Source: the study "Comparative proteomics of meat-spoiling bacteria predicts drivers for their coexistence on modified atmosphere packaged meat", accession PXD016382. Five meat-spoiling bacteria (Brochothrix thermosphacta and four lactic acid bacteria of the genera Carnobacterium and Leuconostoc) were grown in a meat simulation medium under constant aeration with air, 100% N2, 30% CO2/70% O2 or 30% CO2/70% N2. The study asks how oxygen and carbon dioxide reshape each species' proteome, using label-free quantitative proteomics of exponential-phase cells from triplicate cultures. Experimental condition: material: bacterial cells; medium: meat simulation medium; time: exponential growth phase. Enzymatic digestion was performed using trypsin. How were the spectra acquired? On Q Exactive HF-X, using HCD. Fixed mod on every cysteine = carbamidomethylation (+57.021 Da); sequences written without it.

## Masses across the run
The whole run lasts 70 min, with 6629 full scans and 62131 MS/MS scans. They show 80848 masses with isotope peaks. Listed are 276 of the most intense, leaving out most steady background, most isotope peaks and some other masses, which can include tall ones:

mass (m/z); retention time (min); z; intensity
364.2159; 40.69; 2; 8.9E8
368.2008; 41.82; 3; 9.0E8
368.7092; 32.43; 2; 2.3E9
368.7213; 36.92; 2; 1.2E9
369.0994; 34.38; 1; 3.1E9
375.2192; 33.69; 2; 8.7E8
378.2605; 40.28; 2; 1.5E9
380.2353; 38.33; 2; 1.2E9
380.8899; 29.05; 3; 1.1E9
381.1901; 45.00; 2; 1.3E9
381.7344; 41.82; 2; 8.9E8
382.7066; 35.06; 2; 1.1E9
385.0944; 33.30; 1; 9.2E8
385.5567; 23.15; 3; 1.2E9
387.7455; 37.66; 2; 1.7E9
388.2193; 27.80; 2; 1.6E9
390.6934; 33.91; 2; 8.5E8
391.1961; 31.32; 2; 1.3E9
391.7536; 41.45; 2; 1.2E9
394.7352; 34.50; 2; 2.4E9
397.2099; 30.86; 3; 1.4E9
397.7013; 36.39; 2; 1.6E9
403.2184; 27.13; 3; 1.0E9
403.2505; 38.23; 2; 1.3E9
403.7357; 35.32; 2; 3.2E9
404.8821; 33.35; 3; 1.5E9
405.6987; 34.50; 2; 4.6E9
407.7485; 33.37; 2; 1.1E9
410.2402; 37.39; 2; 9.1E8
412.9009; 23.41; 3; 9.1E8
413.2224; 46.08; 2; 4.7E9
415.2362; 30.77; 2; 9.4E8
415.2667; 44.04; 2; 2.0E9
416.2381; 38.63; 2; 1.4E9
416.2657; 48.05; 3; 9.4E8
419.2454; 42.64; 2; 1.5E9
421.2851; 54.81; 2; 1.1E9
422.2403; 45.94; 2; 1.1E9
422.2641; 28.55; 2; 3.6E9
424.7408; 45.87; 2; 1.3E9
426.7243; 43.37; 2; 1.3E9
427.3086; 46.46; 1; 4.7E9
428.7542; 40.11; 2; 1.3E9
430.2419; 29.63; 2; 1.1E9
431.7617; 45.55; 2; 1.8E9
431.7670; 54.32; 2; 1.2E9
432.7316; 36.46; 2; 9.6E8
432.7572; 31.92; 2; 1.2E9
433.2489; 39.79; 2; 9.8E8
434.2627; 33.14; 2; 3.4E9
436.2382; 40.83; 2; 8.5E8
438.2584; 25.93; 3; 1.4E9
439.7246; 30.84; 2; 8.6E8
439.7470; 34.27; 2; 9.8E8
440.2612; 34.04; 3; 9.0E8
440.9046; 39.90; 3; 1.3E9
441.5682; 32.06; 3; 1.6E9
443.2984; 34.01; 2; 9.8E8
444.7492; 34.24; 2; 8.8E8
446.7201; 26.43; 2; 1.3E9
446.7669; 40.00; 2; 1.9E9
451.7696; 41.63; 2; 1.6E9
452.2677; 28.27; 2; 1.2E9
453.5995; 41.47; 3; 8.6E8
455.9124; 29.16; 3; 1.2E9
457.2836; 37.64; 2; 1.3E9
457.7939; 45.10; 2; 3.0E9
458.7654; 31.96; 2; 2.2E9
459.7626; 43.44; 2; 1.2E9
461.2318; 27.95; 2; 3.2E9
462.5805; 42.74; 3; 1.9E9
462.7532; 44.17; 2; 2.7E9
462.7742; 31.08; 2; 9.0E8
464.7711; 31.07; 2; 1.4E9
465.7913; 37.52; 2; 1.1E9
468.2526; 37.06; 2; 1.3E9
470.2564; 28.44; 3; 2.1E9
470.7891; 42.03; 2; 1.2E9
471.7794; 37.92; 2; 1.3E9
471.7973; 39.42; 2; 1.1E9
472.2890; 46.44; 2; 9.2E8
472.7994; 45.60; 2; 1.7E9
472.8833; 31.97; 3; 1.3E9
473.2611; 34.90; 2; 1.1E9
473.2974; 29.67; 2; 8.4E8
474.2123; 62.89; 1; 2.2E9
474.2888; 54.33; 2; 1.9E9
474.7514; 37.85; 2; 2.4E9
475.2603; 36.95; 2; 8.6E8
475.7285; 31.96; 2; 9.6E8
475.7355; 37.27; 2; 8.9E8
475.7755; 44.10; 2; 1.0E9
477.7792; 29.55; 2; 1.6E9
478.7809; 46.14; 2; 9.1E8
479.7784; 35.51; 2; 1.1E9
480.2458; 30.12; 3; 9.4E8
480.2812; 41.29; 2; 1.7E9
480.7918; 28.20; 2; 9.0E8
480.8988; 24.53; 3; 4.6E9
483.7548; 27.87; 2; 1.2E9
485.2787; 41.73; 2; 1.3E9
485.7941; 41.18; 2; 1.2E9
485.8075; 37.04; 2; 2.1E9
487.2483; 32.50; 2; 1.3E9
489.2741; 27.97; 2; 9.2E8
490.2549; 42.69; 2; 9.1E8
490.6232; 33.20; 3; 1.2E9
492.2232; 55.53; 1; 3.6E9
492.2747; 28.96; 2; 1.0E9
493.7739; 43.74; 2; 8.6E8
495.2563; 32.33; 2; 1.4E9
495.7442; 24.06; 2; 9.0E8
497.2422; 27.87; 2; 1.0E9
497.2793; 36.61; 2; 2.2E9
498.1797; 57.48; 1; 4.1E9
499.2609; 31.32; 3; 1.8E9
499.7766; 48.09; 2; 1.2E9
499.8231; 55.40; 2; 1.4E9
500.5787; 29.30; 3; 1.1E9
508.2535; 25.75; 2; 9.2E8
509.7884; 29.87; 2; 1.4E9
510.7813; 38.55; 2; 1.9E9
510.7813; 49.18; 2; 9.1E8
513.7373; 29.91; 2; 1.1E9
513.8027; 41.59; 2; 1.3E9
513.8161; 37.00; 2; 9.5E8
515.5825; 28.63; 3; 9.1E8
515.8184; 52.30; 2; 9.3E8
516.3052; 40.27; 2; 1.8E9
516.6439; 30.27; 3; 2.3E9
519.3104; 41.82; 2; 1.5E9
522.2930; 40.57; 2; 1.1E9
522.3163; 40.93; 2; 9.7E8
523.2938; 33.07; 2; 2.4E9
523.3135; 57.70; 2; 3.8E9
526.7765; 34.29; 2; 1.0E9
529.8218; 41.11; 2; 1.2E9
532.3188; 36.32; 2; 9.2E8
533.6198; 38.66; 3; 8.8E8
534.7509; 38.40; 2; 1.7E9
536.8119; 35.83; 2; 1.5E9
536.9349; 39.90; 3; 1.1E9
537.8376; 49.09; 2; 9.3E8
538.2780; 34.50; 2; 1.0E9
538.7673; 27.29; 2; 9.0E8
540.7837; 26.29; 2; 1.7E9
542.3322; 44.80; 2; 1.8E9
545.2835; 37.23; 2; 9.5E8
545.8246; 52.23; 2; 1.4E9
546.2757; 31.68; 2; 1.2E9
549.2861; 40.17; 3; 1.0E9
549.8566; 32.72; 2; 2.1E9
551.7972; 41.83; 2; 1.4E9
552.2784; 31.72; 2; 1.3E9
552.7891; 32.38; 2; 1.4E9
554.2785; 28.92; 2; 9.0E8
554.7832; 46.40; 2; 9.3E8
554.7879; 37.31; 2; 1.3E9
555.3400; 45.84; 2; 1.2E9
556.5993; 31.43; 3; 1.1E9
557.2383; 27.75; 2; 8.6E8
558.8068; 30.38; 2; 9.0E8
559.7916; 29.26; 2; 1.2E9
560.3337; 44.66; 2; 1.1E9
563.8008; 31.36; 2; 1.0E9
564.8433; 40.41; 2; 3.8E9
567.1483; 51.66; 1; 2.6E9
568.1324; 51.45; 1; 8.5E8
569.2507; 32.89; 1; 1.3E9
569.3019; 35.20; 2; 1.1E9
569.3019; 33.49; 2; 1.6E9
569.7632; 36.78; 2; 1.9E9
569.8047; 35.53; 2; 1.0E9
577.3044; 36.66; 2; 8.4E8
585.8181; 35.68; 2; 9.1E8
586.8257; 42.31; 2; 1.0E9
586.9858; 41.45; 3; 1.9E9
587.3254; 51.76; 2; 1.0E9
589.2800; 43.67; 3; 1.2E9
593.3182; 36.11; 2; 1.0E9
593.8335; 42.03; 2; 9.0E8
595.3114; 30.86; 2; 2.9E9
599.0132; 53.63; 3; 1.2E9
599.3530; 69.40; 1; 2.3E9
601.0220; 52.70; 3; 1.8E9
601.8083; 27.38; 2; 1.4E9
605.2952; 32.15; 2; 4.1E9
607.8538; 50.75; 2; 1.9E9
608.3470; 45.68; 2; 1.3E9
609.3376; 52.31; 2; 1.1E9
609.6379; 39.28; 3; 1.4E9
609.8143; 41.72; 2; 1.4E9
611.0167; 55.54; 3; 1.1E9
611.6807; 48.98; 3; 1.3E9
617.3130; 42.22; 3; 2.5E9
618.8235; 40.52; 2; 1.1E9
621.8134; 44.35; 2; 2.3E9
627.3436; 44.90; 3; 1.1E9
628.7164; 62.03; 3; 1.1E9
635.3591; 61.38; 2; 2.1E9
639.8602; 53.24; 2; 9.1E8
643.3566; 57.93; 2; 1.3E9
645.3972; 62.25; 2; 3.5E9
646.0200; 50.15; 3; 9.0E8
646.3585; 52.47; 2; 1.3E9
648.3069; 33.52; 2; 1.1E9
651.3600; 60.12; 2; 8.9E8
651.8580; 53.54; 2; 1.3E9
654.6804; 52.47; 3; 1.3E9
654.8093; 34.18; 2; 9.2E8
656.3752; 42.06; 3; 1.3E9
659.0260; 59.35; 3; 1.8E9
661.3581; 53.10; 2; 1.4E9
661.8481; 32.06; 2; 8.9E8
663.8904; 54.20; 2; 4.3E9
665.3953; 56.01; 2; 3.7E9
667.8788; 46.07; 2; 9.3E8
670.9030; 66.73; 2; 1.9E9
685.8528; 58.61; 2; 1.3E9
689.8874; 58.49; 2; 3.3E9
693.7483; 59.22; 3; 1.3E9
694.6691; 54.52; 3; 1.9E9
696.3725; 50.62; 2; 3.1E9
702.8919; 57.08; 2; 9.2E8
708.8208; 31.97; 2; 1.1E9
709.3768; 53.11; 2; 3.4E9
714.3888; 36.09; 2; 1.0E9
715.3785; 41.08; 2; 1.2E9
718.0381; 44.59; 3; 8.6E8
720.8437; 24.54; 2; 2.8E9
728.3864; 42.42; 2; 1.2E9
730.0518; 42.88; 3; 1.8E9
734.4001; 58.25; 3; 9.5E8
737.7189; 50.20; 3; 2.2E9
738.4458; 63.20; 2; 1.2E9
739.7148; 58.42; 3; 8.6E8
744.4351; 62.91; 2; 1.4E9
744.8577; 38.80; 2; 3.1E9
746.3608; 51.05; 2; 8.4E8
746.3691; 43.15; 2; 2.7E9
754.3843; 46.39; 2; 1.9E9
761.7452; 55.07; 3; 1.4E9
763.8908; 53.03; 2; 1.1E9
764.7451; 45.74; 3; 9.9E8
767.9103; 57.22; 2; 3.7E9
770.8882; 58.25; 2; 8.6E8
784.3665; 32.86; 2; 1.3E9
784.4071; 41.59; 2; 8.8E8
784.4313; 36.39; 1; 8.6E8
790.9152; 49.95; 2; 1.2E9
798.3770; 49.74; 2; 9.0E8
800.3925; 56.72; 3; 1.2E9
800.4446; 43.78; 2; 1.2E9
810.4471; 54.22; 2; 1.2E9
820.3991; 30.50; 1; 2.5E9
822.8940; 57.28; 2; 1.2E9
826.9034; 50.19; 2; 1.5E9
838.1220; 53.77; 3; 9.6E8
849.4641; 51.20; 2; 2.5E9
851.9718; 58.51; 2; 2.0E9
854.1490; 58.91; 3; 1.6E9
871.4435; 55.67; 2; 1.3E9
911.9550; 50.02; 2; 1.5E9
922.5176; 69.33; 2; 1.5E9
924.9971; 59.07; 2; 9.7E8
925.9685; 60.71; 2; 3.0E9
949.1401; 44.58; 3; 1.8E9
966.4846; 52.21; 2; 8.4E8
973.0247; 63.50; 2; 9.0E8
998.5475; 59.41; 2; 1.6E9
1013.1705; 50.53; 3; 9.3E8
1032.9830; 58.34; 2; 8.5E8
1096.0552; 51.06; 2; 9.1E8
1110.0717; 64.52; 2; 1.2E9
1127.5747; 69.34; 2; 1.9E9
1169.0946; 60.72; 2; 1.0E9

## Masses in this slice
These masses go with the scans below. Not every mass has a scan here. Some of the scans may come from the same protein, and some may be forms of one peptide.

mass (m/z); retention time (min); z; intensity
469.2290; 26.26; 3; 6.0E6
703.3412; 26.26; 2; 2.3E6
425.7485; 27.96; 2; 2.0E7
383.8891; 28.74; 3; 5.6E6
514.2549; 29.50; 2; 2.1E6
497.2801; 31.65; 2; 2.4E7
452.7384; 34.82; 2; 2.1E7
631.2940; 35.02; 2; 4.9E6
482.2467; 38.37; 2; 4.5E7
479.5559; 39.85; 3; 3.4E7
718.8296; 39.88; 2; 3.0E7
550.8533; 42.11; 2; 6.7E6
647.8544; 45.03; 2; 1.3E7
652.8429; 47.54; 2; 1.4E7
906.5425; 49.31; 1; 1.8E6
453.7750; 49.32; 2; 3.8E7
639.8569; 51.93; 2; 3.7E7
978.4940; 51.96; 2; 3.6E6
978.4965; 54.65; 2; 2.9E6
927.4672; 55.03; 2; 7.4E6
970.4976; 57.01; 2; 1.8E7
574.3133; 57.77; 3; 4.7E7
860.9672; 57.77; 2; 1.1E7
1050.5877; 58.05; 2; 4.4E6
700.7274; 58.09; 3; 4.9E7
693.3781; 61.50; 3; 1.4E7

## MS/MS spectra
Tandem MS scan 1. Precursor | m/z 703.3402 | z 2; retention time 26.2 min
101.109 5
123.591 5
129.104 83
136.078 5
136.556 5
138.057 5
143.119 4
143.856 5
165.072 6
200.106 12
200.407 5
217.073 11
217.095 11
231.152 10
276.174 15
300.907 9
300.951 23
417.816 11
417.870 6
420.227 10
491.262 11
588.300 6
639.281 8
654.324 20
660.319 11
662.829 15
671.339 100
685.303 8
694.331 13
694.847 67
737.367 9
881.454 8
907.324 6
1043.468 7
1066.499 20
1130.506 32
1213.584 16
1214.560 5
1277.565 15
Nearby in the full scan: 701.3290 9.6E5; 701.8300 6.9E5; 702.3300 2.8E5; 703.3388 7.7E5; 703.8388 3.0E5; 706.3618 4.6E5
Ions assigned:
* 491.262 = y5
* 654.324 = y6 +Y
* 1043.468 = y10
* 1130.506 = y11 +S
* 1277.565 = y12 +F
* 639.281 = y12++
* 276.174 = b2 +KF
* 420.227 = b4 +SG
* 737.367 = y7-CH4SO
* 1066.499 = y11-CH4SO
* 101.109 = a1
* 671.339 = p-CH4SO++
* 694.331 = p-H2O++
* 136.078 = immonium Y
Leading candidate: KFSGNAM[Oxidation]YATSGR, 99%

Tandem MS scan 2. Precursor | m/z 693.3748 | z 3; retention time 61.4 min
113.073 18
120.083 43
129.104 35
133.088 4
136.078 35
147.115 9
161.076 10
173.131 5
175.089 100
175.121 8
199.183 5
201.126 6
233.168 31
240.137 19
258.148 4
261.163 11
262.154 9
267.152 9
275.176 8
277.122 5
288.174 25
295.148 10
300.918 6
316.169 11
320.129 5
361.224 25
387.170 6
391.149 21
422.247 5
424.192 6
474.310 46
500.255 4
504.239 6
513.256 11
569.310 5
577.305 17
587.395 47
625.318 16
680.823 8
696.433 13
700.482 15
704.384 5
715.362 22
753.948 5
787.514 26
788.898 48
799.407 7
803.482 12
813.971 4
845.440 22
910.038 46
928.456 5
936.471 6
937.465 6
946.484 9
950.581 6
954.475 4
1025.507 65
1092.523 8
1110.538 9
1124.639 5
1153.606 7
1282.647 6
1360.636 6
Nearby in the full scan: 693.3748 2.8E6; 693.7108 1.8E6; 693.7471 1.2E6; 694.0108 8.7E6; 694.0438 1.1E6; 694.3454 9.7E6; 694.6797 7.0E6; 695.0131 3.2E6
Ions assigned:
* 175.121 = y1 +R
* 262.154 = y2 +S
* 361.224 = y3 +V
* 474.310 = y4 +L
* 587.395 = y5 +L
* 700.482 = y6 +L
* 787.514 = y7 +S
* 950.581 = y8 +Y
* 1124.639 = y10 +SS
* 954.475 = b9
* 387.170 = b4-H2O
* 500.255 = b5-H2O
* 936.471 = b9-H2O
* 1110.538 = b11-H2O
* 1360.636 = b13-H2O
* 680.823 = b13-H2O++
* 120.083 = immonium F
* 136.078 = immonium Y
Leading candidate: EGFAIAHDISSYSLLLVSR, 90%
Likely co-fragmented peptide: GM[Oxidation]WLFFEKPETEFFGAK (3+, m/z 694.01): y1 147.115, y3 275.176, b3 391.149, y4 422.247, y7 799.407, y8 928.456, y9 1025.507, y10 1153.606, y11 1282.647

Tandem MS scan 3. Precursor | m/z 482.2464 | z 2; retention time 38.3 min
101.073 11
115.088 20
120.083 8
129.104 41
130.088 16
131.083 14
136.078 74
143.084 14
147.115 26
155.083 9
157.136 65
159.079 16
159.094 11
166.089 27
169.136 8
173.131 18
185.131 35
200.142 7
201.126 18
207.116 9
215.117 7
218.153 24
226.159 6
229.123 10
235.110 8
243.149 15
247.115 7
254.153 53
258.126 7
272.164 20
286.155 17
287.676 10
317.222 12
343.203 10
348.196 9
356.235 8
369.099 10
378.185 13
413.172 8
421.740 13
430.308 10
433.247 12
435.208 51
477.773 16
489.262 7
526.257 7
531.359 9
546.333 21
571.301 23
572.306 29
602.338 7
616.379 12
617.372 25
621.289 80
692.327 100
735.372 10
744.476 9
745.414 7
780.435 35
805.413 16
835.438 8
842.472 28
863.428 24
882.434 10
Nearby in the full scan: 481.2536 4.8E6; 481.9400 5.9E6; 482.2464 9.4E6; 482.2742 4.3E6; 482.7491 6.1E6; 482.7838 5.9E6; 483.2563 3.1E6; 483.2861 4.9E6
Ions assigned:
* 147.115 = y1 +K
* 218.153 = y2 +A
* 378.185 = y3 +C
* 435.208 = y4 +G
* 621.289 = y5 +W
* 692.327 = y6 +A
* 805.413 = y7 +I
* 159.079 = b2 +AS
* 272.164 = b3 +I
* 343.203 = b4 +A
* 129.104 = y1-H2O
* 130.088 = y1-NH3
* 200.142 = y2-H2O
* 201.126 = y2-NH3
* 254.153 = b3-H2O
* 131.083 = a2
* 159.094 = immonium W
Leading candidate: ASIAWGCAK, 99%
Likely co-fragmented peptide: VM[Oxidation]NKLPEADIVAK (3+, m/z 481.94): b2 247.115, y3 317.222, y4 430.308, b5 602.338, y7 745.414, y8 842.472

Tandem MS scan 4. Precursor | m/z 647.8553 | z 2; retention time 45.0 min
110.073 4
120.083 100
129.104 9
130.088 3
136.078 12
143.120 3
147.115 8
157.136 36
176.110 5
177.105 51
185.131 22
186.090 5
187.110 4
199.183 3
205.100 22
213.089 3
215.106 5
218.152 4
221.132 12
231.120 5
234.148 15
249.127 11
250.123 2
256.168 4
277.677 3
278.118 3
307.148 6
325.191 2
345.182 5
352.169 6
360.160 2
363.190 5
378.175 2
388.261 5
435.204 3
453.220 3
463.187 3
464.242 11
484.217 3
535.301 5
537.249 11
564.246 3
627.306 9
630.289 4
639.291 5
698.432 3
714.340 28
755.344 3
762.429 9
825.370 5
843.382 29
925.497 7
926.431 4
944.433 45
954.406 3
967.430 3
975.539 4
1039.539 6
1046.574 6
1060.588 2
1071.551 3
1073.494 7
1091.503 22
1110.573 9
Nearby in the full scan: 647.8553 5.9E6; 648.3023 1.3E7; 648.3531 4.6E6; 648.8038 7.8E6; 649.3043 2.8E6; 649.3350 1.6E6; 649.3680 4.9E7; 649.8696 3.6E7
Ions assigned:
* 147.115 = y1 +K
* 218.152 = y2 +A
* 388.261 = y4 +GL
* 535.301 = y5 +M[Oxidation]
* 762.429 = y7 +NI
* 925.497 = y8 +Y
* 1039.539 = y9 +N
* 1110.573 = y10 +A
* 185.131 = b2 +AI
* 256.168 = b3 +A
* 129.104 = y1-H2O
* 130.088 = y1-NH3
* 698.432 = y7-CH4SO
* 975.539 = y9-CH4SO
* 1046.574 = y10-CH4SO
* 630.289 = b6-NH3
* 157.136 = a2
* 136.078 = immonium Y
Leading candidate: AIANYNIM[Oxidation]GLAK, 99%
Likely co-fragmented peptide: GFFTESYTESK (2+, m/z 648.30): b2 205.100, y2 234.148, b3 352.169, y3 363.190, b4 453.220, y4 464.242, y5 627.306, y6 714.340, y7 843.382, y8 944.433, y9 1091.503

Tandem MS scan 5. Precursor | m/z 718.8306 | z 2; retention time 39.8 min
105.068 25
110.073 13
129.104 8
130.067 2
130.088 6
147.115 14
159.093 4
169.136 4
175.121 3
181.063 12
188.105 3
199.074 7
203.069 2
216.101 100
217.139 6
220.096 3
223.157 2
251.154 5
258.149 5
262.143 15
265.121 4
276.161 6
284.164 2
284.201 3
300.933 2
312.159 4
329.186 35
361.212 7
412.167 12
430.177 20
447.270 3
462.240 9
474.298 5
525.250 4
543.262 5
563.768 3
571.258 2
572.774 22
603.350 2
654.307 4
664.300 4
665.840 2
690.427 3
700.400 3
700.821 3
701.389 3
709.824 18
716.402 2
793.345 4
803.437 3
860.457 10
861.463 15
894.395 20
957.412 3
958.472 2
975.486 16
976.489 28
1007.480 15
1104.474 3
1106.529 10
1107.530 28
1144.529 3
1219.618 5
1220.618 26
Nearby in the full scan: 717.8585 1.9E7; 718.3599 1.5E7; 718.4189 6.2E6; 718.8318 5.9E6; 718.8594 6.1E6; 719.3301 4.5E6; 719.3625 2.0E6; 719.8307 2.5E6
Ions assigned:
* 147.115 = y1 +K
* 276.161 = y2 +E
* 462.240 = y3 +W
* 664.300 = y5 +SD
* 793.345 = y6 +E
* 894.395 = y7 +T
* 1007.480 = y8 +L
* 572.774 = y9++ +H
* 654.307 = y10++ +Y
* 430.177 = b3 +EYH
* 543.262 = b4 +L
* 129.104 = y1-H2O
* 130.088 = y1-NH3
* 258.149 = y2-H2O
* 563.768 = y9-H2O++
* 412.167 = b3-H2O
* 525.250 = b4-H2O
* 957.412 = b8-H2O
* 265.121 = a2
* 709.824 = p-H2O++
* 110.073 = immonium H
* 159.093 = immonium W
Leading candidate: EYHLTESDWEK, 99%

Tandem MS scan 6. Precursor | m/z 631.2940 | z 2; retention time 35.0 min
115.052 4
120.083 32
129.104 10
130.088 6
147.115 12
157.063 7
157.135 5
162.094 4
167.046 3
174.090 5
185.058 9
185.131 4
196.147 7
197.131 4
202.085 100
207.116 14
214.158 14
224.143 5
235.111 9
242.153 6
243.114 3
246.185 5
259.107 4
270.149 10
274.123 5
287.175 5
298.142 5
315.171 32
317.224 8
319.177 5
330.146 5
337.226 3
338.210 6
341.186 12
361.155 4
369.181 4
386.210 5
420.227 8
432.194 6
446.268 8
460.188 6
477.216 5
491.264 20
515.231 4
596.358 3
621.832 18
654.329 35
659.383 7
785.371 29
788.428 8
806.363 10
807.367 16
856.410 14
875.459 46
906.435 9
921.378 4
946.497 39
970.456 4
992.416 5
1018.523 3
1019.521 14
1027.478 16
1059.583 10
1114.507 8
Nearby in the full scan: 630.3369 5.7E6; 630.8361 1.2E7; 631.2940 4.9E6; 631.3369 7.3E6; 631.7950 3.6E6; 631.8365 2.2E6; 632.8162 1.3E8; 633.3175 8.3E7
Ions assigned:
* 319.177 = y3 +SGR
* 420.227 = y4 +T
* 491.264 = y5 +A
* 654.329 = y6 +Y
* 785.371 = y7 +M
* 856.410 = y8 +A
* 970.456 = y9 +N
* 1027.478 = y10 +G
* 1114.507 = y11 +S
* 235.111 = b2 +FS
* 477.216 = b5 +GNA
* 274.123 = b3-H2O
* 460.188 = b5-NH3
* 207.116 = a2
* 243.114 = int GNA
* 259.107 = int SGN
* 330.146 = int SGNA
* 120.083 = immonium F
Leading candidate: FSGNAMYATSGR, 99%

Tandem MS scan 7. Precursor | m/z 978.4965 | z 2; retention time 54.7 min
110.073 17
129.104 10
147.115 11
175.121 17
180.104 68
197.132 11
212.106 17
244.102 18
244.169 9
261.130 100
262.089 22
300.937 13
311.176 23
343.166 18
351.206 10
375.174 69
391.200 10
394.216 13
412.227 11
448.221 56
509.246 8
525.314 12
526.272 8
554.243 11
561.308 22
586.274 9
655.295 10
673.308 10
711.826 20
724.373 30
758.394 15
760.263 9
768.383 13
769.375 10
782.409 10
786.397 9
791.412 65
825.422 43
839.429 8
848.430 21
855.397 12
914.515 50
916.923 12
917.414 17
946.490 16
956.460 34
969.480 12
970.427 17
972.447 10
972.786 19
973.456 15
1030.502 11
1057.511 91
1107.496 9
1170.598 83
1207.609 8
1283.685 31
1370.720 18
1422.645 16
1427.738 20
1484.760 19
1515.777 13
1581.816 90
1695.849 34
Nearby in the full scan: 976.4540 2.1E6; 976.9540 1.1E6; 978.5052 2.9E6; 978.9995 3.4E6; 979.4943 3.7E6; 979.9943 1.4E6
Ions assigned:
* 175.121 = y1 +R
* 391.200 = y3 +SE
* 448.221 = y4 +G
* 561.308 = y5 +I
* 724.373 = y6 +Y
* 825.422 = y7 +T
* 956.460 = y8 +M
* 1057.511 = y9 +T
* 1170.598 = y10 +I
* 1283.685 = y11 +I
* 1370.720 = y12 +S
* 1427.738 = y13 +G
* 1484.760 = y14 +G
* 1581.816 = y15 +P
* 791.412 = y15++
* 1695.849 = y16 +N
* 848.430 = y16++
* 261.130 = b2 +IM[Oxidation]
* 375.174 = b3 +N
* 586.274 = b6 +PGG
* 673.308 = b7 +S
* 786.397 = b8 +I
* 782.409 = y15-H2O++
* 839.429 = y16-H2O++
* 197.132 = b2-CH4SO
* 311.176 = b3-CH4SO
* 655.295 = b7-H2O
* 768.383 = b8-H2O
* 758.394 = a8
* 946.490 = p-CH4SO++
* 212.106 = int NP
* 262.089 = int M[Oxidation]N
* 412.227 = int PGGSI
* 509.246 = int MTYI
* 525.314 = int PGGSII
Leading candidate: IM[Oxidation]NPGGSIITMTYIGSER, 99%

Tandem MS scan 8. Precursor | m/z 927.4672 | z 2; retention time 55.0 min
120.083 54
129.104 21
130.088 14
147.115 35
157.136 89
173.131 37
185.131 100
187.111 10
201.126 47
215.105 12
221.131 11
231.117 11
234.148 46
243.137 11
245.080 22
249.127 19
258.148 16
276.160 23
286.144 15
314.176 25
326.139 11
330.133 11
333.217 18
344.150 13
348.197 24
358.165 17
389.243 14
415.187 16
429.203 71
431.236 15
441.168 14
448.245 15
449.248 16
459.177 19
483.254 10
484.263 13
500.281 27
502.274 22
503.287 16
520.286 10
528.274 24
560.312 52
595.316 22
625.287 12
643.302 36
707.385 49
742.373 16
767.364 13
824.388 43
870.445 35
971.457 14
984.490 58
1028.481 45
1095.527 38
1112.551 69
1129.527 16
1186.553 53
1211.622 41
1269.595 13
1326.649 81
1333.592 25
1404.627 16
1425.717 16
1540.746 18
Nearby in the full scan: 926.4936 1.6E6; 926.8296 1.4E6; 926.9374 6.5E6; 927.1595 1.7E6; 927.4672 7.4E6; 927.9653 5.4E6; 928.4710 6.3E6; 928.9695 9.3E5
Ions assigned:
* 147.115 = y1 +K
* 276.160 = y2 +E
* 389.243 = y3 +I
* 503.287 = y4 +N
* 560.312 = y5 +G
* 707.385 = y6 +F
* 870.445 = y7 +Y
* 984.490 = y8 +N
* 1112.551 = y9 +Q
* 1211.622 = y10 +V
* 1326.649 = y11 +D
* 1425.717 = y12 +V
* 1540.746 = y13 +D
* 185.131 = b2 +AL
* 314.176 = b3 +E
* 429.203 = b4 +D
* 528.274 = b5 +V
* 643.302 = b6 +D
* 742.373 = b7 +V
* 129.104 = y1-H2O
* 130.088 = y1-NH3
* 258.148 = y2-H2O
* 1095.527 = y9-NH3
* 625.287 = b6-H2O
* 1129.527 = b10-H2O
* 157.136 = a2
* 500.281 = a5
* 187.111 = int DV-CO
* 215.105 = int DV
* 243.137 = int LE
* 245.080 = int ED
* 326.139 = int EDV-H2O
* 330.133 = int DVD
* 344.150 = int EDV
* 358.165 = int LED
* 459.177 = int EDVD
* 120.083 = immonium F
Leading candidate: ALEDVDVQNYFGNIEK, 99%
Likely co-fragmented peptide: SLFTAM[Oxidation]GTGFGGDFDVSK (2+, m/z 926.94): b2 201.126, y2 234.148, y3 333.217, b3 348.197, y4 448.245, b4 449.248, b5 520.286, y5 595.316, y7 767.364, y8 824.388, y9 971.457, y10 1028.481, y12 1186.553, y13 1333.592, y14 1404.627

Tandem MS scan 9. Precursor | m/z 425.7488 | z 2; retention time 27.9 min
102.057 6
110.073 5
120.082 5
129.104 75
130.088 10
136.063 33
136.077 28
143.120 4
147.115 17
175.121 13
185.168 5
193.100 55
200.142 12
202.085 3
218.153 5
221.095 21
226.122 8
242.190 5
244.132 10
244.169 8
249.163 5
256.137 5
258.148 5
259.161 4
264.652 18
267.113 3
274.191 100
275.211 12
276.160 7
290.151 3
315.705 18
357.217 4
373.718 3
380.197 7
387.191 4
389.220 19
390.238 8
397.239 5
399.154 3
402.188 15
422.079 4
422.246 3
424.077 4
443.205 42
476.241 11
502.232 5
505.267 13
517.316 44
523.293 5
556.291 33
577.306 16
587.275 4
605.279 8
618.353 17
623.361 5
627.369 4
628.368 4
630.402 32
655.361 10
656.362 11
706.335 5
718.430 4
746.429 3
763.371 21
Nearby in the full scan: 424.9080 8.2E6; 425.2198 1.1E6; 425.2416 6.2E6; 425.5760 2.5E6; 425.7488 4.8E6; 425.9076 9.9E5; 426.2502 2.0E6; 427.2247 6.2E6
Ions assigned:
* 175.121 = y1 +R
* 274.191 = y2 +V
* 389.220 = y3 +D
* 517.316 = y4 +K
* 259.161 = y4++
* 630.402 = y5 +I
* 315.705 = y5++
* 397.239 = y6++ +Y
* 221.095 = b2 +GY
* 577.306 = b5 +IKD
* 193.100 = a2
* 357.217 = int IKD
* 136.077 = immonium Y
Leading candidate: GYIKDVR, 99%
Likely co-fragmented peptide: GRNDLVIDDKK (3+, m/z 424.91): y1 147.115, y2 275.211, y3 390.238, b4 443.205, y4 505.267, b5 556.291, y5 618.353, b6 655.361

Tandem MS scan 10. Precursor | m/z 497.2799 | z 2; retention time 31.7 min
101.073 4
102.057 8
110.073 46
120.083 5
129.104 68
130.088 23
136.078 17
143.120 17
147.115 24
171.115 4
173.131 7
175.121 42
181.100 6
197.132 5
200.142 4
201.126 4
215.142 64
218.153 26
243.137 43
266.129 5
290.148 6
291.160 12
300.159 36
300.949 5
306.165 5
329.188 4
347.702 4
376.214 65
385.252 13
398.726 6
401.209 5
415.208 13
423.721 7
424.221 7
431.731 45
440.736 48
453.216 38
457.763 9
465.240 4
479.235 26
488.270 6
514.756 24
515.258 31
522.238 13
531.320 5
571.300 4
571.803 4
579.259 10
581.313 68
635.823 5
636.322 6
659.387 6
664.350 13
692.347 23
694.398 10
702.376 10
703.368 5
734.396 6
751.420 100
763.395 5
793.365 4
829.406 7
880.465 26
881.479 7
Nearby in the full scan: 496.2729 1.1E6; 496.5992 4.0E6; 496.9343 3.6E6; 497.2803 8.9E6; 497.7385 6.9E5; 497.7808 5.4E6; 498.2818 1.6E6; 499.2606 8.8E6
Ions assigned:
* 175.121 = y1 +R
* 290.148 = y2 +D
* 453.216 = y3 +Y
* 581.313 = y4 +K
* 291.160 = y4++
* 694.398 = y5 +I
* 347.702 = y5++
* 751.420 = y6 +G
* 376.214 = y6++
* 880.465 = y7 +E
* 440.736 = y7++
* 243.137 = b2 +LE
* 300.159 = b3 +G
* 734.396 = y6-NH3
* 431.731 = y7-H2O++
* 215.142 = a2
* 488.270 = p-H2O++
* 143.120 = int GI-CO
* 171.115 = int GI
* 102.057 = immonium E
* 136.078 = immonium Y
Leading candidate: LEGIKYDR, 99%

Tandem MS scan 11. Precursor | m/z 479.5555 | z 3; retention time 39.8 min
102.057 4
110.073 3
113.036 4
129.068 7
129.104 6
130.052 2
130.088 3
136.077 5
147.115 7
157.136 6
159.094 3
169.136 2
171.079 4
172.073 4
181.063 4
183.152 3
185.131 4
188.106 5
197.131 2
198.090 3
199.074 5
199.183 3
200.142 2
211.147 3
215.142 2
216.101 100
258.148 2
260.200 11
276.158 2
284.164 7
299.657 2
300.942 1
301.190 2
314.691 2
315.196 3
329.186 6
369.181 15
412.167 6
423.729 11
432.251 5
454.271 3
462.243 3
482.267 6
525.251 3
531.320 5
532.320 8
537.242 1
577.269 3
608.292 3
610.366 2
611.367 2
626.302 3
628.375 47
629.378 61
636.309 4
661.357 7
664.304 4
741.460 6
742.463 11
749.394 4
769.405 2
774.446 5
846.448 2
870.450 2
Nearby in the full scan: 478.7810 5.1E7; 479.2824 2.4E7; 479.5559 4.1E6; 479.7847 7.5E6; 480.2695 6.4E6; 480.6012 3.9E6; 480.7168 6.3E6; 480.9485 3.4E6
The same neutral mass as scan 5, in a different charge state and at about the same time. Recurring here: that scan's y1, y2, y3 and y5.
Ions assigned:
* 147.115 = y1 +K
* 276.158 = y2 +E
* 462.243 = y3 +W
* 577.269 = y4 +D
* 664.304 = y5 +S
* 129.104 = y1-H2O
* 130.088 = y1-NH3
* 258.148 = y2-H2O
* 412.167 = b3-H2O
* 525.251 = b4-H2O
* 626.302 = b5-H2O
* 102.057 = a1
* 110.073 = immonium H
* 136.077 = immonium Y
* 159.094 = immonium W
Leading candidate: EYHLTESDWEK, 90%

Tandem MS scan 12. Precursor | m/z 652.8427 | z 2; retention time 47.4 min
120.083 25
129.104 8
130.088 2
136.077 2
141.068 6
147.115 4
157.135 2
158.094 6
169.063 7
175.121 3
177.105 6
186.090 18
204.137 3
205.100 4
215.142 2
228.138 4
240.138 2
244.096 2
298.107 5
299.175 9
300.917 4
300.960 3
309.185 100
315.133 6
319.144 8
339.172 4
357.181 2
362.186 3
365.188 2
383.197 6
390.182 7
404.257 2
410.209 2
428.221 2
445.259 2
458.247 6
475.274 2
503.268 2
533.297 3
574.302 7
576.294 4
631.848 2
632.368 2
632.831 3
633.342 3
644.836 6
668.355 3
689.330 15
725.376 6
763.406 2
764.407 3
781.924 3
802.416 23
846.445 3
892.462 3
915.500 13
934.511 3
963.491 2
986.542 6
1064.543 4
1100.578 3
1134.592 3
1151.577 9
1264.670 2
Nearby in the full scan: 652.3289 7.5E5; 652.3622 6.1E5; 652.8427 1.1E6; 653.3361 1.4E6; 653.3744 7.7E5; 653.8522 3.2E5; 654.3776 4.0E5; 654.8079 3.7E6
Ions assigned:
* 175.121 = y1 +R
* 445.259 = y4 +QAA
* 574.302 = y5 +E
* 689.330 = y6 +D
* 802.416 = y7 +L
* 915.500 = y8 +L
* 986.542 = y9 +A
* 1100.578 = y10 +N
* 205.100 = b2 +GF
* 319.144 = b3 +N
* 390.182 = b4 +A
* 503.268 = b5 +L
* 158.094 = y1-NH3
* 177.105 = a2
* 362.186 = a4
* 475.274 = a5
* 299.175 = int NAL
* 120.083 = immonium F
Leading candidate: GFNALLDEQAAR, 99%

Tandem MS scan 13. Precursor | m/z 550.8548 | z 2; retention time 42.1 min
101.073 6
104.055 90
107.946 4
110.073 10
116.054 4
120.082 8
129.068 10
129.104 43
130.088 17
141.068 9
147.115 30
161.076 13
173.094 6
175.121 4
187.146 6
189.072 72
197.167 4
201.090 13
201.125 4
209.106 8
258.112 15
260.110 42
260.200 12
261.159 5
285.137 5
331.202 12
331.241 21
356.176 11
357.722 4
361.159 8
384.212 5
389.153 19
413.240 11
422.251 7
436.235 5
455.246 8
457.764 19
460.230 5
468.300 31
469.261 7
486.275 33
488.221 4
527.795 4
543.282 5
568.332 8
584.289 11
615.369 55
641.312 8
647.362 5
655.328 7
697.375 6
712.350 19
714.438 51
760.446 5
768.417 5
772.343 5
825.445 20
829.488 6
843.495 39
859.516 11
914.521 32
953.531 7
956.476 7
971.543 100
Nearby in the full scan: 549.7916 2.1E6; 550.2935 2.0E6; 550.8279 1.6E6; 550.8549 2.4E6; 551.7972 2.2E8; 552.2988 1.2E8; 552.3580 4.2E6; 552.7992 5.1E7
Ions assigned:
* 147.115 = y1 +K
* 261.159 = y2 +N
* 647.362 = y6
* 760.446 = y7 +I
* 859.516 = y8 +V
* 129.104 = y1-H2O
* 130.088 = y1-NH3
* 104.055 = immonium M
Leading candidate: KIVIMGVVNK, 99%
Likely co-fragmented peptide: MGAEVFHALK (2+, m/z 551.80): b2 189.072, b3 260.110, y2 260.200, b4 389.153, y4 468.300, b5 488.221, y5 615.369, y6 714.438, y8 914.521, b9 956.476, y9 971.543

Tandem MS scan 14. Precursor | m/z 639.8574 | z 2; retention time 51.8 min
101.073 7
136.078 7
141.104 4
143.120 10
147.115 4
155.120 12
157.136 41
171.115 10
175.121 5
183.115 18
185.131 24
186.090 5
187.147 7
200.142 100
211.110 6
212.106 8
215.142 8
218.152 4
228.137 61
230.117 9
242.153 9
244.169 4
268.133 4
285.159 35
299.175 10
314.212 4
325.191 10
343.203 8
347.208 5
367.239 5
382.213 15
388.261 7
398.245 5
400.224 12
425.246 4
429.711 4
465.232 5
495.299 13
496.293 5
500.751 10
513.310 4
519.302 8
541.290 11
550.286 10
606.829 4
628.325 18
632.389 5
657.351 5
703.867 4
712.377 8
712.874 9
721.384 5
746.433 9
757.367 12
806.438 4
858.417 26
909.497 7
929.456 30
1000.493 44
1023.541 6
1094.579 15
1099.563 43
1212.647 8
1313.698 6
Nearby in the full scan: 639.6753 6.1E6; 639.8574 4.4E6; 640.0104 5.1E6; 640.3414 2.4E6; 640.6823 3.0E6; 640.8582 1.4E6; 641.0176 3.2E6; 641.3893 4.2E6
Relative to scan 4, the neutral mass is about 16.00 Da lighter. Shared peaks include scan 4's b2, y1, y2 and y4. Shifted by that mass: scan 4's y5 to 519.302, y7 to 746.433, y8 to 909.497, y9 to 1023.541, y10 to 1094.579.
Ions assigned:
* 147.115 = y1 +K
* 218.152 = y2 +A
* 388.261 = y4 +GL
* 519.302 = y5 +M
* 632.389 = y6 +I
* 746.433 = y7 +N
* 909.497 = y8 +Y
* 1023.541 = y9 +N
* 1094.579 = y10 +A
* 185.131 = b2 +AI
* 200.142 = y2-H2O
* 314.212 = y3-NH3
* 157.136 = a2
* 136.078 = immonium Y
Leading candidate: AIANYNIMGLAK, 99%

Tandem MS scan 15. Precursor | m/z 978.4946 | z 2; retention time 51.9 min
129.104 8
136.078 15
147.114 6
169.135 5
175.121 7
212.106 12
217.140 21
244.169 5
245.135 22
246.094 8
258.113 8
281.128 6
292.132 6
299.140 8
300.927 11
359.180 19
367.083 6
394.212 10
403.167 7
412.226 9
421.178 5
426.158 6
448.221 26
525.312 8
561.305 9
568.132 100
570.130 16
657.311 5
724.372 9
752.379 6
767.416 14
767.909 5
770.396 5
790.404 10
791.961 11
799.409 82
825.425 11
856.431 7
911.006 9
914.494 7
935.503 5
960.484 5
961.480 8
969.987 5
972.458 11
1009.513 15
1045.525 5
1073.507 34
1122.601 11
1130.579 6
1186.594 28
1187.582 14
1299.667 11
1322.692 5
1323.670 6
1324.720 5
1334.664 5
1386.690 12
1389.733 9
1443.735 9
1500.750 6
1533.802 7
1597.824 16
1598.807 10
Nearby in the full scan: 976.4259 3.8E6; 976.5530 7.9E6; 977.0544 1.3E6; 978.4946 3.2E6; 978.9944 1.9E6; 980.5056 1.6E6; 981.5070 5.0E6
Same precursor as scan 7, but 3 min earlier. A modification may sit on another residue here, which would move the fragments between the two sites. The peaks in common include scan 7's y1, y4, y5, y6 and y7.
Ions assigned:
* 175.121 = y1 +R
* 448.221 = y4 +GSE
* 561.305 = y5 +I
* 724.372 = y6 +Y
* 825.425 = y7 +T
* 972.458 = y8 +M[Oxidation]
* 1073.507 = y9 +T
* 1186.594 = y10 +I
* 1299.667 = y11 +I
* 1443.735 = y13 +GS
* 1500.750 = y14 +G
* 1597.824 = y15 +P
* 799.409 = y15++
* 856.431 = y16++ +N
* 245.135 = b2 +IM
* 359.180 = b3 +N
* 657.311 = b7
* 770.396 = b8 +I
* 1009.513 = y9-CH4SO
* 1122.601 = y10-CH4SO
* 1533.802 = y15-CH4SO
* 790.404 = y15-H2O++
* 752.379 = b8-H2O
* 217.140 = a2
* 969.987 = p-NH3++
* 212.106 = int NP
* 246.094 = int MN
* 299.140 = int PGGS
* 412.226 = int PGGSI
* 525.312 = int PGGSII
* 136.078 = immonium Y
Leading candidate: IMNPGGSIITM[Oxidation]TYIGSER, 99%

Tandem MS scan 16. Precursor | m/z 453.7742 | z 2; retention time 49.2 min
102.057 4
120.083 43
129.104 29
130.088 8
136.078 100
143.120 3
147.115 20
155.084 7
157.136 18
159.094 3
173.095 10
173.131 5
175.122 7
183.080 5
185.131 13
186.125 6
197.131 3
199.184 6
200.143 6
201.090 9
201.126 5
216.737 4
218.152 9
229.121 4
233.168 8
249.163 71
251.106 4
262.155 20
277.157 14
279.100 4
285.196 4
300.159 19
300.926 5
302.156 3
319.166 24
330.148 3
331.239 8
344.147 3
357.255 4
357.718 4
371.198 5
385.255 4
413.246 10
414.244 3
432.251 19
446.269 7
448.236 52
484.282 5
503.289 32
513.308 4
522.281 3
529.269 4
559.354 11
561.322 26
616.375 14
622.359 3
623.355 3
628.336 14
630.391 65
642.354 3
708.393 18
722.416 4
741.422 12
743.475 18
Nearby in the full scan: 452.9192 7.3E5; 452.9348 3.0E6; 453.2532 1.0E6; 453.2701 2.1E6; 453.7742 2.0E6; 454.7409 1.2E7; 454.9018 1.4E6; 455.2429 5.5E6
Ions assigned:
* 147.115 = y1 +K
* 218.152 = y2 +A
* 331.239 = y3 +L
* 446.269 = y4 +D
* 559.354 = y5 +L
* 630.391 = y6 +A
* 743.475 = y7 +L
* 277.157 = b2 +YL
* 129.104 = y1-H2O
* 130.088 = y1-NH3
* 200.143 = y2-H2O
* 201.126 = y2-NH3
* 249.163 = a2
* 300.159 = int ALD
* 413.246 = int LALD
* 136.078 = immonium Y
Leading candidate: YLALDLAK, 99%
Likely co-fragmented peptide: VGKVEDILALGDK (3+, m/z 452.94): b3 285.196, y3 319.166, y4 432.251, y5 503.289, b5 513.308, y6 616.375, b6 628.336, b7 741.422

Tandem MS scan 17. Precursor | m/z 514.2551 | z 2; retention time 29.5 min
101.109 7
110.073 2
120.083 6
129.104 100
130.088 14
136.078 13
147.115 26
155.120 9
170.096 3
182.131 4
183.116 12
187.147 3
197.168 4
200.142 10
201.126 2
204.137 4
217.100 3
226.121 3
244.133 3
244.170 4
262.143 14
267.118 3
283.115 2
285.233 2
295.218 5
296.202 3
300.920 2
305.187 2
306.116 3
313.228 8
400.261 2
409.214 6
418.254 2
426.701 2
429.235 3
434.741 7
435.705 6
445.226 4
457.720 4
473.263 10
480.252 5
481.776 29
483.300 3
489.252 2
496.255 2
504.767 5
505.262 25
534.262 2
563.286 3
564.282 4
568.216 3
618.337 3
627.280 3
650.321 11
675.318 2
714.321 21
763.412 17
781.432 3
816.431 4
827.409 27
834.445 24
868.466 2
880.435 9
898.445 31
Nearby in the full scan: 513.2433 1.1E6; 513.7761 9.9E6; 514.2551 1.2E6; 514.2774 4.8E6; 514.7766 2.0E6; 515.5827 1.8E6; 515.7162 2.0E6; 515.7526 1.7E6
Ions assigned:
* 147.115 = y1 +K
* 262.143 = y2 +D
* 409.214 = y3 +F
* 480.252 = y4 +A
* 306.116 = b3 +M[Oxidation]AS
* 129.104 = y1-H2O
* 130.088 = y1-NH3
* 244.133 = y2-H2O
* 101.109 = immonium K
* 120.083 = immonium F
Leading candidate: M[Oxidation]ASNKAFDK, 95%

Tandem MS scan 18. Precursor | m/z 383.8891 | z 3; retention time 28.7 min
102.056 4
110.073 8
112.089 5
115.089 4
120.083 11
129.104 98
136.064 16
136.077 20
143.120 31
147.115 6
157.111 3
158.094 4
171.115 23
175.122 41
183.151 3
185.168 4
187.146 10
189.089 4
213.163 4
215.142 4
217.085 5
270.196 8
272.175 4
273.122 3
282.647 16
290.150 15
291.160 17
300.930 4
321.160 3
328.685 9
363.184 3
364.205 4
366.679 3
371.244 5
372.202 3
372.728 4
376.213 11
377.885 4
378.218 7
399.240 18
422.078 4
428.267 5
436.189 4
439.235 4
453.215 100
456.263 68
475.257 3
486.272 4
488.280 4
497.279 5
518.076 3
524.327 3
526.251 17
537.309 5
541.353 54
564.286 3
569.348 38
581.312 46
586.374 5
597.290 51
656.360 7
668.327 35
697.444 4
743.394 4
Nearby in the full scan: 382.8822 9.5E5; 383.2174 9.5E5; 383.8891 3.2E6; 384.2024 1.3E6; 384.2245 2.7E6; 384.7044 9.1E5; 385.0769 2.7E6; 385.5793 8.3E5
Against scan 10, the neutral mass is about 156.10 Da heavier. The peaks in common include scan 10's y1, y2, y3, y4, y4++ and y6++. Shifted by that mass: scan 10's b2 to 399.240 (b3 here), b3 to 456.263 (b4 here).
Ions assigned:
* 175.122 = y1 +R
* 290.150 = y2 +D
* 453.215 = y3 +Y
* 581.312 = y4 +K
* 291.160 = y4++
* 376.213 = y6++ +GI
* 497.279 = y8++ +LE
* 270.196 = b2 +RL
* 399.240 = b3 +E
* 456.263 = b4 +G
* 569.348 = b5 +I
* 697.444 = b6 +K
* 157.111 = y1-H2O
* 158.094 = y1-NH3
* 273.122 = y2-NH3
* 436.189 = y3-NH3
* 564.286 = y4-NH3
* 282.647 = y4-NH3++
* 439.235 = b4-NH3
* 371.244 = a3
* 428.267 = a4
* 541.353 = a5
* 377.885 = p-H2O+++
* 378.218 = p-NH3+++
* 143.120 = int GI-CO
* 171.115 = int GI
* 102.056 = immonium E
* 112.089 = immonium R-NH3
* 136.077 = immonium Y
Leading candidate: RLEGIKYDR, 99%

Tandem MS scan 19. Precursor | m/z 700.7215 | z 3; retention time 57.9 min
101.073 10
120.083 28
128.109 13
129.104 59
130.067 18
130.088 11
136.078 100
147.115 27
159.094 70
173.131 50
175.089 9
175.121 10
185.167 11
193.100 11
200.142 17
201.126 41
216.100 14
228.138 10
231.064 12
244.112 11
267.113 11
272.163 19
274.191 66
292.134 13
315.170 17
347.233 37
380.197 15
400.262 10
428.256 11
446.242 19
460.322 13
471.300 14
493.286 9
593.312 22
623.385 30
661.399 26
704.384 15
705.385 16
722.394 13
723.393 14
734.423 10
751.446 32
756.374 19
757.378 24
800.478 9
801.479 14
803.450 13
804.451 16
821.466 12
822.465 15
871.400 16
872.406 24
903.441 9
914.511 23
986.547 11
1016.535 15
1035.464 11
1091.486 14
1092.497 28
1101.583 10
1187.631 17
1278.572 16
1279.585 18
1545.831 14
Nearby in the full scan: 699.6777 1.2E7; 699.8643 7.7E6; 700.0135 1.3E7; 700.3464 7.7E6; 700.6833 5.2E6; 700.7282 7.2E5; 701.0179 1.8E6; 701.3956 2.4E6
Ions assigned:
* 147.115 = y1 +K
* 347.233 = y3 +SI
* 460.322 = y4 +I
* 623.385 = y5 +Y
* 751.446 = y6 +Q
* 914.511 = y7 +Y
* 201.126 = b2 +VT
* 315.170 = b3 +N
* 428.256 = b4 +I
* 800.478 = b7 +KPF
* 129.104 = y1-H2O
* 130.088 = y1-NH3
* 734.423 = y6-NH3
* 173.131 = a2
* 400.262 = a4
* 101.073 = immonium Q
* 120.083 = immonium F
* 136.078 = immonium Y
Leading candidate: VTNIKPFLSDAYQYISIK, 90%

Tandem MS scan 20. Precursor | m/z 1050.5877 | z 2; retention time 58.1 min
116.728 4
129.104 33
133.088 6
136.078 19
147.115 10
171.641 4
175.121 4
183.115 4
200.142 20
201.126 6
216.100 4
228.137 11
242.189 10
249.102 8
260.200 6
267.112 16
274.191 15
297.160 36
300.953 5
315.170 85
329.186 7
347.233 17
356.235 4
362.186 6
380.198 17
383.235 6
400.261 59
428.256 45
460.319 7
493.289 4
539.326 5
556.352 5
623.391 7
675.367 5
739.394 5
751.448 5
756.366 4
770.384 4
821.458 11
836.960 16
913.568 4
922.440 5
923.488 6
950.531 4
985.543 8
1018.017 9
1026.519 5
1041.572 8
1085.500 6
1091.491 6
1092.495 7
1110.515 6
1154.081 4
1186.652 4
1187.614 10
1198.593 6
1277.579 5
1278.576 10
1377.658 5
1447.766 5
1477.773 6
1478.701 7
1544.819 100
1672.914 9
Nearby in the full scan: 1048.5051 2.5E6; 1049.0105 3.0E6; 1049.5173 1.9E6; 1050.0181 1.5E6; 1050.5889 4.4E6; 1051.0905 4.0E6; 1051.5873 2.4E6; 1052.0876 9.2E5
The same neutral mass as scan 19, at another charge and at about the same time. Recurring here: scan 19's b2, b3, b4, y1, y3, y4 and y6.
Ions assigned:
* 147.115 = y1 +K
* 260.200 = y2 +I
* 347.233 = y3 +S
* 460.319 = y4 +I
* 751.448 = y6 +QY
* 985.543 = y8 +AY
* 1187.614 = y10 +SD
* 1447.766 = y12 +FL
* 1544.819 = y13 +P
* 1672.914 = y14 +K
* 836.960 = y14++
* 950.531 = y16++ +NI
* 201.126 = b2 +VT
* 315.170 = b3 +N
* 428.256 = b4 +I
* 556.352 = b5 +K
* 913.568 = b8 +PFL
* 1186.652 = b11 +SDA
* 675.367 = b12++ +Y
* 739.394 = b13++ +Q
* 129.104 = y1-H2O
* 242.189 = y2-H2O
* 183.115 = b2-H2O
* 297.160 = b3-H2O
* 539.326 = b5-NH3
* 400.261 = a4
* 1041.572 = p-H2O++
* 200.142 = int NI-CO
* 216.100 = int TN
* 228.137 = int NI
* 329.186 = int TNI
* 356.235 = int NIK
* 136.078 = immonium Y
Leading candidate: VTNIKPFLSDAYQYISIK, 99%

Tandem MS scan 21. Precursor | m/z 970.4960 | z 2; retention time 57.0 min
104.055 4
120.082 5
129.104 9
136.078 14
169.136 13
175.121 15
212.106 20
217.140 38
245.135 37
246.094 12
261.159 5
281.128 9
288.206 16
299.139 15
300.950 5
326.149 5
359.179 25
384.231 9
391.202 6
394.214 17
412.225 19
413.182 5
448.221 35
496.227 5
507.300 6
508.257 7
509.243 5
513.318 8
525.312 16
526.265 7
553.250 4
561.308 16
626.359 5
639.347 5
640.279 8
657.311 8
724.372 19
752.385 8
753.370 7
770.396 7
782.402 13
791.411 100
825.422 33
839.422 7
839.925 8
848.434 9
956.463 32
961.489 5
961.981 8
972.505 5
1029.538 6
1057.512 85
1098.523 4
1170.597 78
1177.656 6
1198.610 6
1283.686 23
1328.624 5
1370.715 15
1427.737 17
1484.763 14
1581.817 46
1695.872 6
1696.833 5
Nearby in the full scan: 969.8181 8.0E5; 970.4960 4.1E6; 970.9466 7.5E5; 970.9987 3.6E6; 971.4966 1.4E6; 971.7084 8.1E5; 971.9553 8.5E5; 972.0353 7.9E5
Compared with scan 15, the neutral mass is about 16.00 Da lighter. Recurring here: that scan's b3, b7, b8, y1, y4, y5, y6 and y7. Moved by the same mass: that scan's y8 to 956.463, y9 to 1057.512, y10 to 1170.597, y11 to 1283.686, y13 to 1427.737.
Ions assigned:
* 175.121 = y1 +R
* 391.202 = y3 +SE
* 448.221 = y4 +G
* 561.308 = y5 +I
* 724.372 = y6 +Y
* 825.422 = y7 +T
* 956.463 = y8 +M
* 1057.512 = y9 +T
* 1170.597 = y10 +I
* 1283.686 = y11 +I
* 1370.715 = y12 +S
* 1427.737 = y13 +G
* 1484.763 = y14 +G
* 1581.817 = y15 +P
* 791.411 = y15++
* 1695.872 = y16 +N
* 848.434 = y16++
* 245.135 = b2 +IM
* 359.179 = b3 +N
* 657.311 = b7
* 770.396 = b8 +I
* 782.402 = y15-H2O++
* 839.422 = y16-H2O++
* 839.925 = y16-NH3++
* 496.227 = b5-NH3
* 553.250 = b6-NH3
* 640.279 = b7-NH3
* 752.385 = b8-H2O
* 753.370 = b8-NH3
* 1198.610 = b12-H2O
* 217.140 = a2
* 961.489 = p-H2O++
* 961.981 = p-NH3++
* 212.106 = int NP
* 246.094 = int MN
* 299.139 = int PGGS
* 326.149 = int NPGG
* 412.225 = int PGGSI
* 525.312 = int PGGSII
* 104.055 = immonium M
* 136.078 = immonium Y
Leading candidate: IMNPGGSIITMTYIGSER, 99%

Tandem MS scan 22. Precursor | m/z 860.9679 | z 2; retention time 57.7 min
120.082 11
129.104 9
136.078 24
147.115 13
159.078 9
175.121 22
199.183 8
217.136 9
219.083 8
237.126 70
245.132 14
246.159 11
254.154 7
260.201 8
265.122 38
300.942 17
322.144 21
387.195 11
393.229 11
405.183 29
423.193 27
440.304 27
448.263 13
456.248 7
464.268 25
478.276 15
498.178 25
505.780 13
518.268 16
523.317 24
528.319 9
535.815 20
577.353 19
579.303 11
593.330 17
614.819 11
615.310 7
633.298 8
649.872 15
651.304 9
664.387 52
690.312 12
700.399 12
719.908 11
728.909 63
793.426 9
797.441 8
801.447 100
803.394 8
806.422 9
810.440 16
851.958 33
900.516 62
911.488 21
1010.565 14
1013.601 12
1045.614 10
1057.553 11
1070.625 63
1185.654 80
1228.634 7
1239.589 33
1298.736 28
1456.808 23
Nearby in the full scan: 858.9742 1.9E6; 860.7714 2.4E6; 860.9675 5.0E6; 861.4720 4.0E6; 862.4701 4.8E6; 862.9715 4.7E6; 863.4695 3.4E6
Ions assigned:
* 175.121 = y1 +R
* 246.159 = y2 +A
* 393.229 = y3 +F
* 464.268 = y4 +A
* 577.353 = y5 +I
* 664.387 = y6 +S
* 801.447 = y7 +H
* 900.516 = y8 +V
* 1013.601 = y9 +L
* 1070.625 = y10 +G
* 535.815 = y10++
* 1185.654 = y11 +D
* 593.330 = y11++
* 1298.736 = y12 +I
* 649.872 = y12++
* 700.399 = y13++ +T
* 1456.808 = y14 +G
* 728.909 = y14++
* 810.440 = y15++ +Y
* 265.122 = b2 +TY
* 322.144 = b3 +G
* 423.193 = b4 +T
* 651.304 = b6 +ID
* 1057.553 = b10
* 719.908 = y14-H2O++
* 405.183 = b4-H2O
* 518.268 = b5-H2O
* 633.298 = b6-H2O
* 690.312 = b7-H2O
* 237.126 = a2
* 851.958 = p-H2O++
* 159.078 = int GT
* 387.195 = int GTID
* 120.082 = immonium F
* 136.078 = immonium Y
Leading candidate: TYGTIDGLVHSIAFAR, 99%
Likely co-fragmented peptide: RLGIPM[Oxidation]ENVMAIGDNFNDVSMLK (3+, m/z 860.77): y1 147.115, y2 260.201, b4 440.304, y4 478.276, y7 806.422, b11 1228.634, y11 1239.589

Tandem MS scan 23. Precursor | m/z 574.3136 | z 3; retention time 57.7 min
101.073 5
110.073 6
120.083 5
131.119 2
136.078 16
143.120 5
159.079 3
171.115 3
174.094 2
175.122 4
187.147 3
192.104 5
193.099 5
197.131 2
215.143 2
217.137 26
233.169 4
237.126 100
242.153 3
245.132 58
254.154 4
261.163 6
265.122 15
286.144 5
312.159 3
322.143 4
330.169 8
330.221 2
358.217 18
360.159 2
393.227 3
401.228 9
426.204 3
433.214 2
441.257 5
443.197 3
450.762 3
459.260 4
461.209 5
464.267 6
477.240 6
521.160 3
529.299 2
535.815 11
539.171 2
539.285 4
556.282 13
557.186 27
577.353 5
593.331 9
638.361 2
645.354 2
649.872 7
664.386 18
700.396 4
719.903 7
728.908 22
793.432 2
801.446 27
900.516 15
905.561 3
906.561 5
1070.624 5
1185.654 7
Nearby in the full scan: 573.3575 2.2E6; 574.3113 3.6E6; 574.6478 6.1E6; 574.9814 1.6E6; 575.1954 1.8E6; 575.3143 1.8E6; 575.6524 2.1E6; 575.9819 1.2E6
Same neutral mass as scan 22, at another charge and at about the same time. Shared peaks include that scan's y8, y10, y10++, y11, y11++, y12++, y13++ and y14++.
Ions assigned:
* 175.122 = y1 +R
* 393.227 = y3 +FA
* 464.267 = y4 +A
* 577.353 = y5 +I
* 664.386 = y6 +S
* 801.446 = y7 +H
* 401.228 = y7++
* 900.516 = y8 +V
* 450.762 = y8++
* 1070.624 = y10 +GL
* 535.815 = y10++
* 1185.654 = y11 +D
* 593.331 = y11++
* 649.872 = y12++ +I
* 700.396 = y13++ +T
* 728.908 = y14++ +G
* 265.122 = b2 +TY
* 322.143 = b3 +G
* 719.903 = y14-H2O++
* 237.126 = a2
* 143.120 = int GL-CO
* 159.079 = int GT
* 171.115 = int GL
* 187.147 = int TI-CO
* 197.131 = int TI-H2O
* 215.143 = int TI
* 286.144 = int IDG
* 312.159 = int TID-H2O
* 330.169 = int TID
* 110.073 = immonium H
* 120.083 = immonium F
* 136.078 = immonium Y
Leading candidate: TYGTIDGLVHSIAFAR, 99%

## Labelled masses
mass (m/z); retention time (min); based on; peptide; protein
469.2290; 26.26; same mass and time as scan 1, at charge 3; KFSGNAM[Oxidation]YATSGR; lipoate--protein ligase (A0AAW9K2E4)
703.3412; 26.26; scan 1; KFSGNAM[Oxidation]YATSGR; lipoate--protein ligase (A0AAW9K2E4)
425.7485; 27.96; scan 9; GYIKDVR; lipoate--protein ligase (A0AAW9K2E4)
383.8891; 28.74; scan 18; RLEGIKYDR; lipoate--protein ligase (A0AAW9K2E4)
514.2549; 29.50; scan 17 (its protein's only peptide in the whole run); M[Oxidation]ASNKAFDK; Uncharacterized protein (A0A2X0S663) (rests on one peptide)
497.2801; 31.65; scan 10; LEGIKYDR; lipoate--protein ligase (A0AAW9K2E4)
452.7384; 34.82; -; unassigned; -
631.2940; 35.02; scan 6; FSGNAMYATSGR; lipoate--protein ligase (A0AAW9K2E4)
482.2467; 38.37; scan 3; ASIAWGCAK; fabI
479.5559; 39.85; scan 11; EYHLTESDWEK; lipoate--protein ligase (A0AAW9K2E4)
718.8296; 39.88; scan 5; EYHLTESDWEK; lipoate--protein ligase (A0AAW9K2E4)
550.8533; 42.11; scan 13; KIVIMGVVNK; fabI
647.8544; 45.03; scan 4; AIANYNIM[Oxidation]GLAK; fabI
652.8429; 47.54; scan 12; GFNALLDEQAAR; fabI
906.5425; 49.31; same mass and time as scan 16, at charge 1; YLALDLAK; fabI
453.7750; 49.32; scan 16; YLALDLAK; fabI
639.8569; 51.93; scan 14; AIANYNIMGLAK; fabI
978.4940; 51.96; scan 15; IMNPGGSIITM[Oxidation]TYIGSER; fabI
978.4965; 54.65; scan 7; IM[Oxidation]NPGGSIITMTYIGSER; fabI
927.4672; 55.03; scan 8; ALEDVDVQNYFGNIEK; lipoate--protein ligase (A0AAW9K2E4)
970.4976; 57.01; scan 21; IMNPGGSIITMTYIGSER; fabI
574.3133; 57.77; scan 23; TYGTIDGLVHSIAFAR; fabI
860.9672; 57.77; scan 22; TYGTIDGLVHSIAFAR; fabI
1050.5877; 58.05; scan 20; VTNIKPFLSDAYQYISIK; lipoate--protein ligase (A0AAW9K2E4)
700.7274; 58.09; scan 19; VTNIKPFLSDAYQYISIK; lipoate--protein ligase (A0AAW9K2E4)
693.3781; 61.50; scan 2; EGFAIAHDISSYSLLLVSR; fabI

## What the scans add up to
- Scans 1, 5, 6, 8, 9, 10, 11, 18, 19 and 20: 8 peptides of lipoate--protein ligase (RAK27_07330, A0AAW9K2E4). These scans cover residues 132-144, 183-200, 221-231, 275-281, 298-306 and 312-327 of its 335 residues.
- Scans 2, 3, 4, 7, 12, 13, 14, 15, 16, 21, 22 and 23: 8 peptides of Enoyl-[acyl-carrier-protein] reductase [NADH] (fabI, A0AAW9JY40). These scans cover residues 9-27, 80-95, 109-127, 132-161, 170-177 and 200-211 of its 252 residues.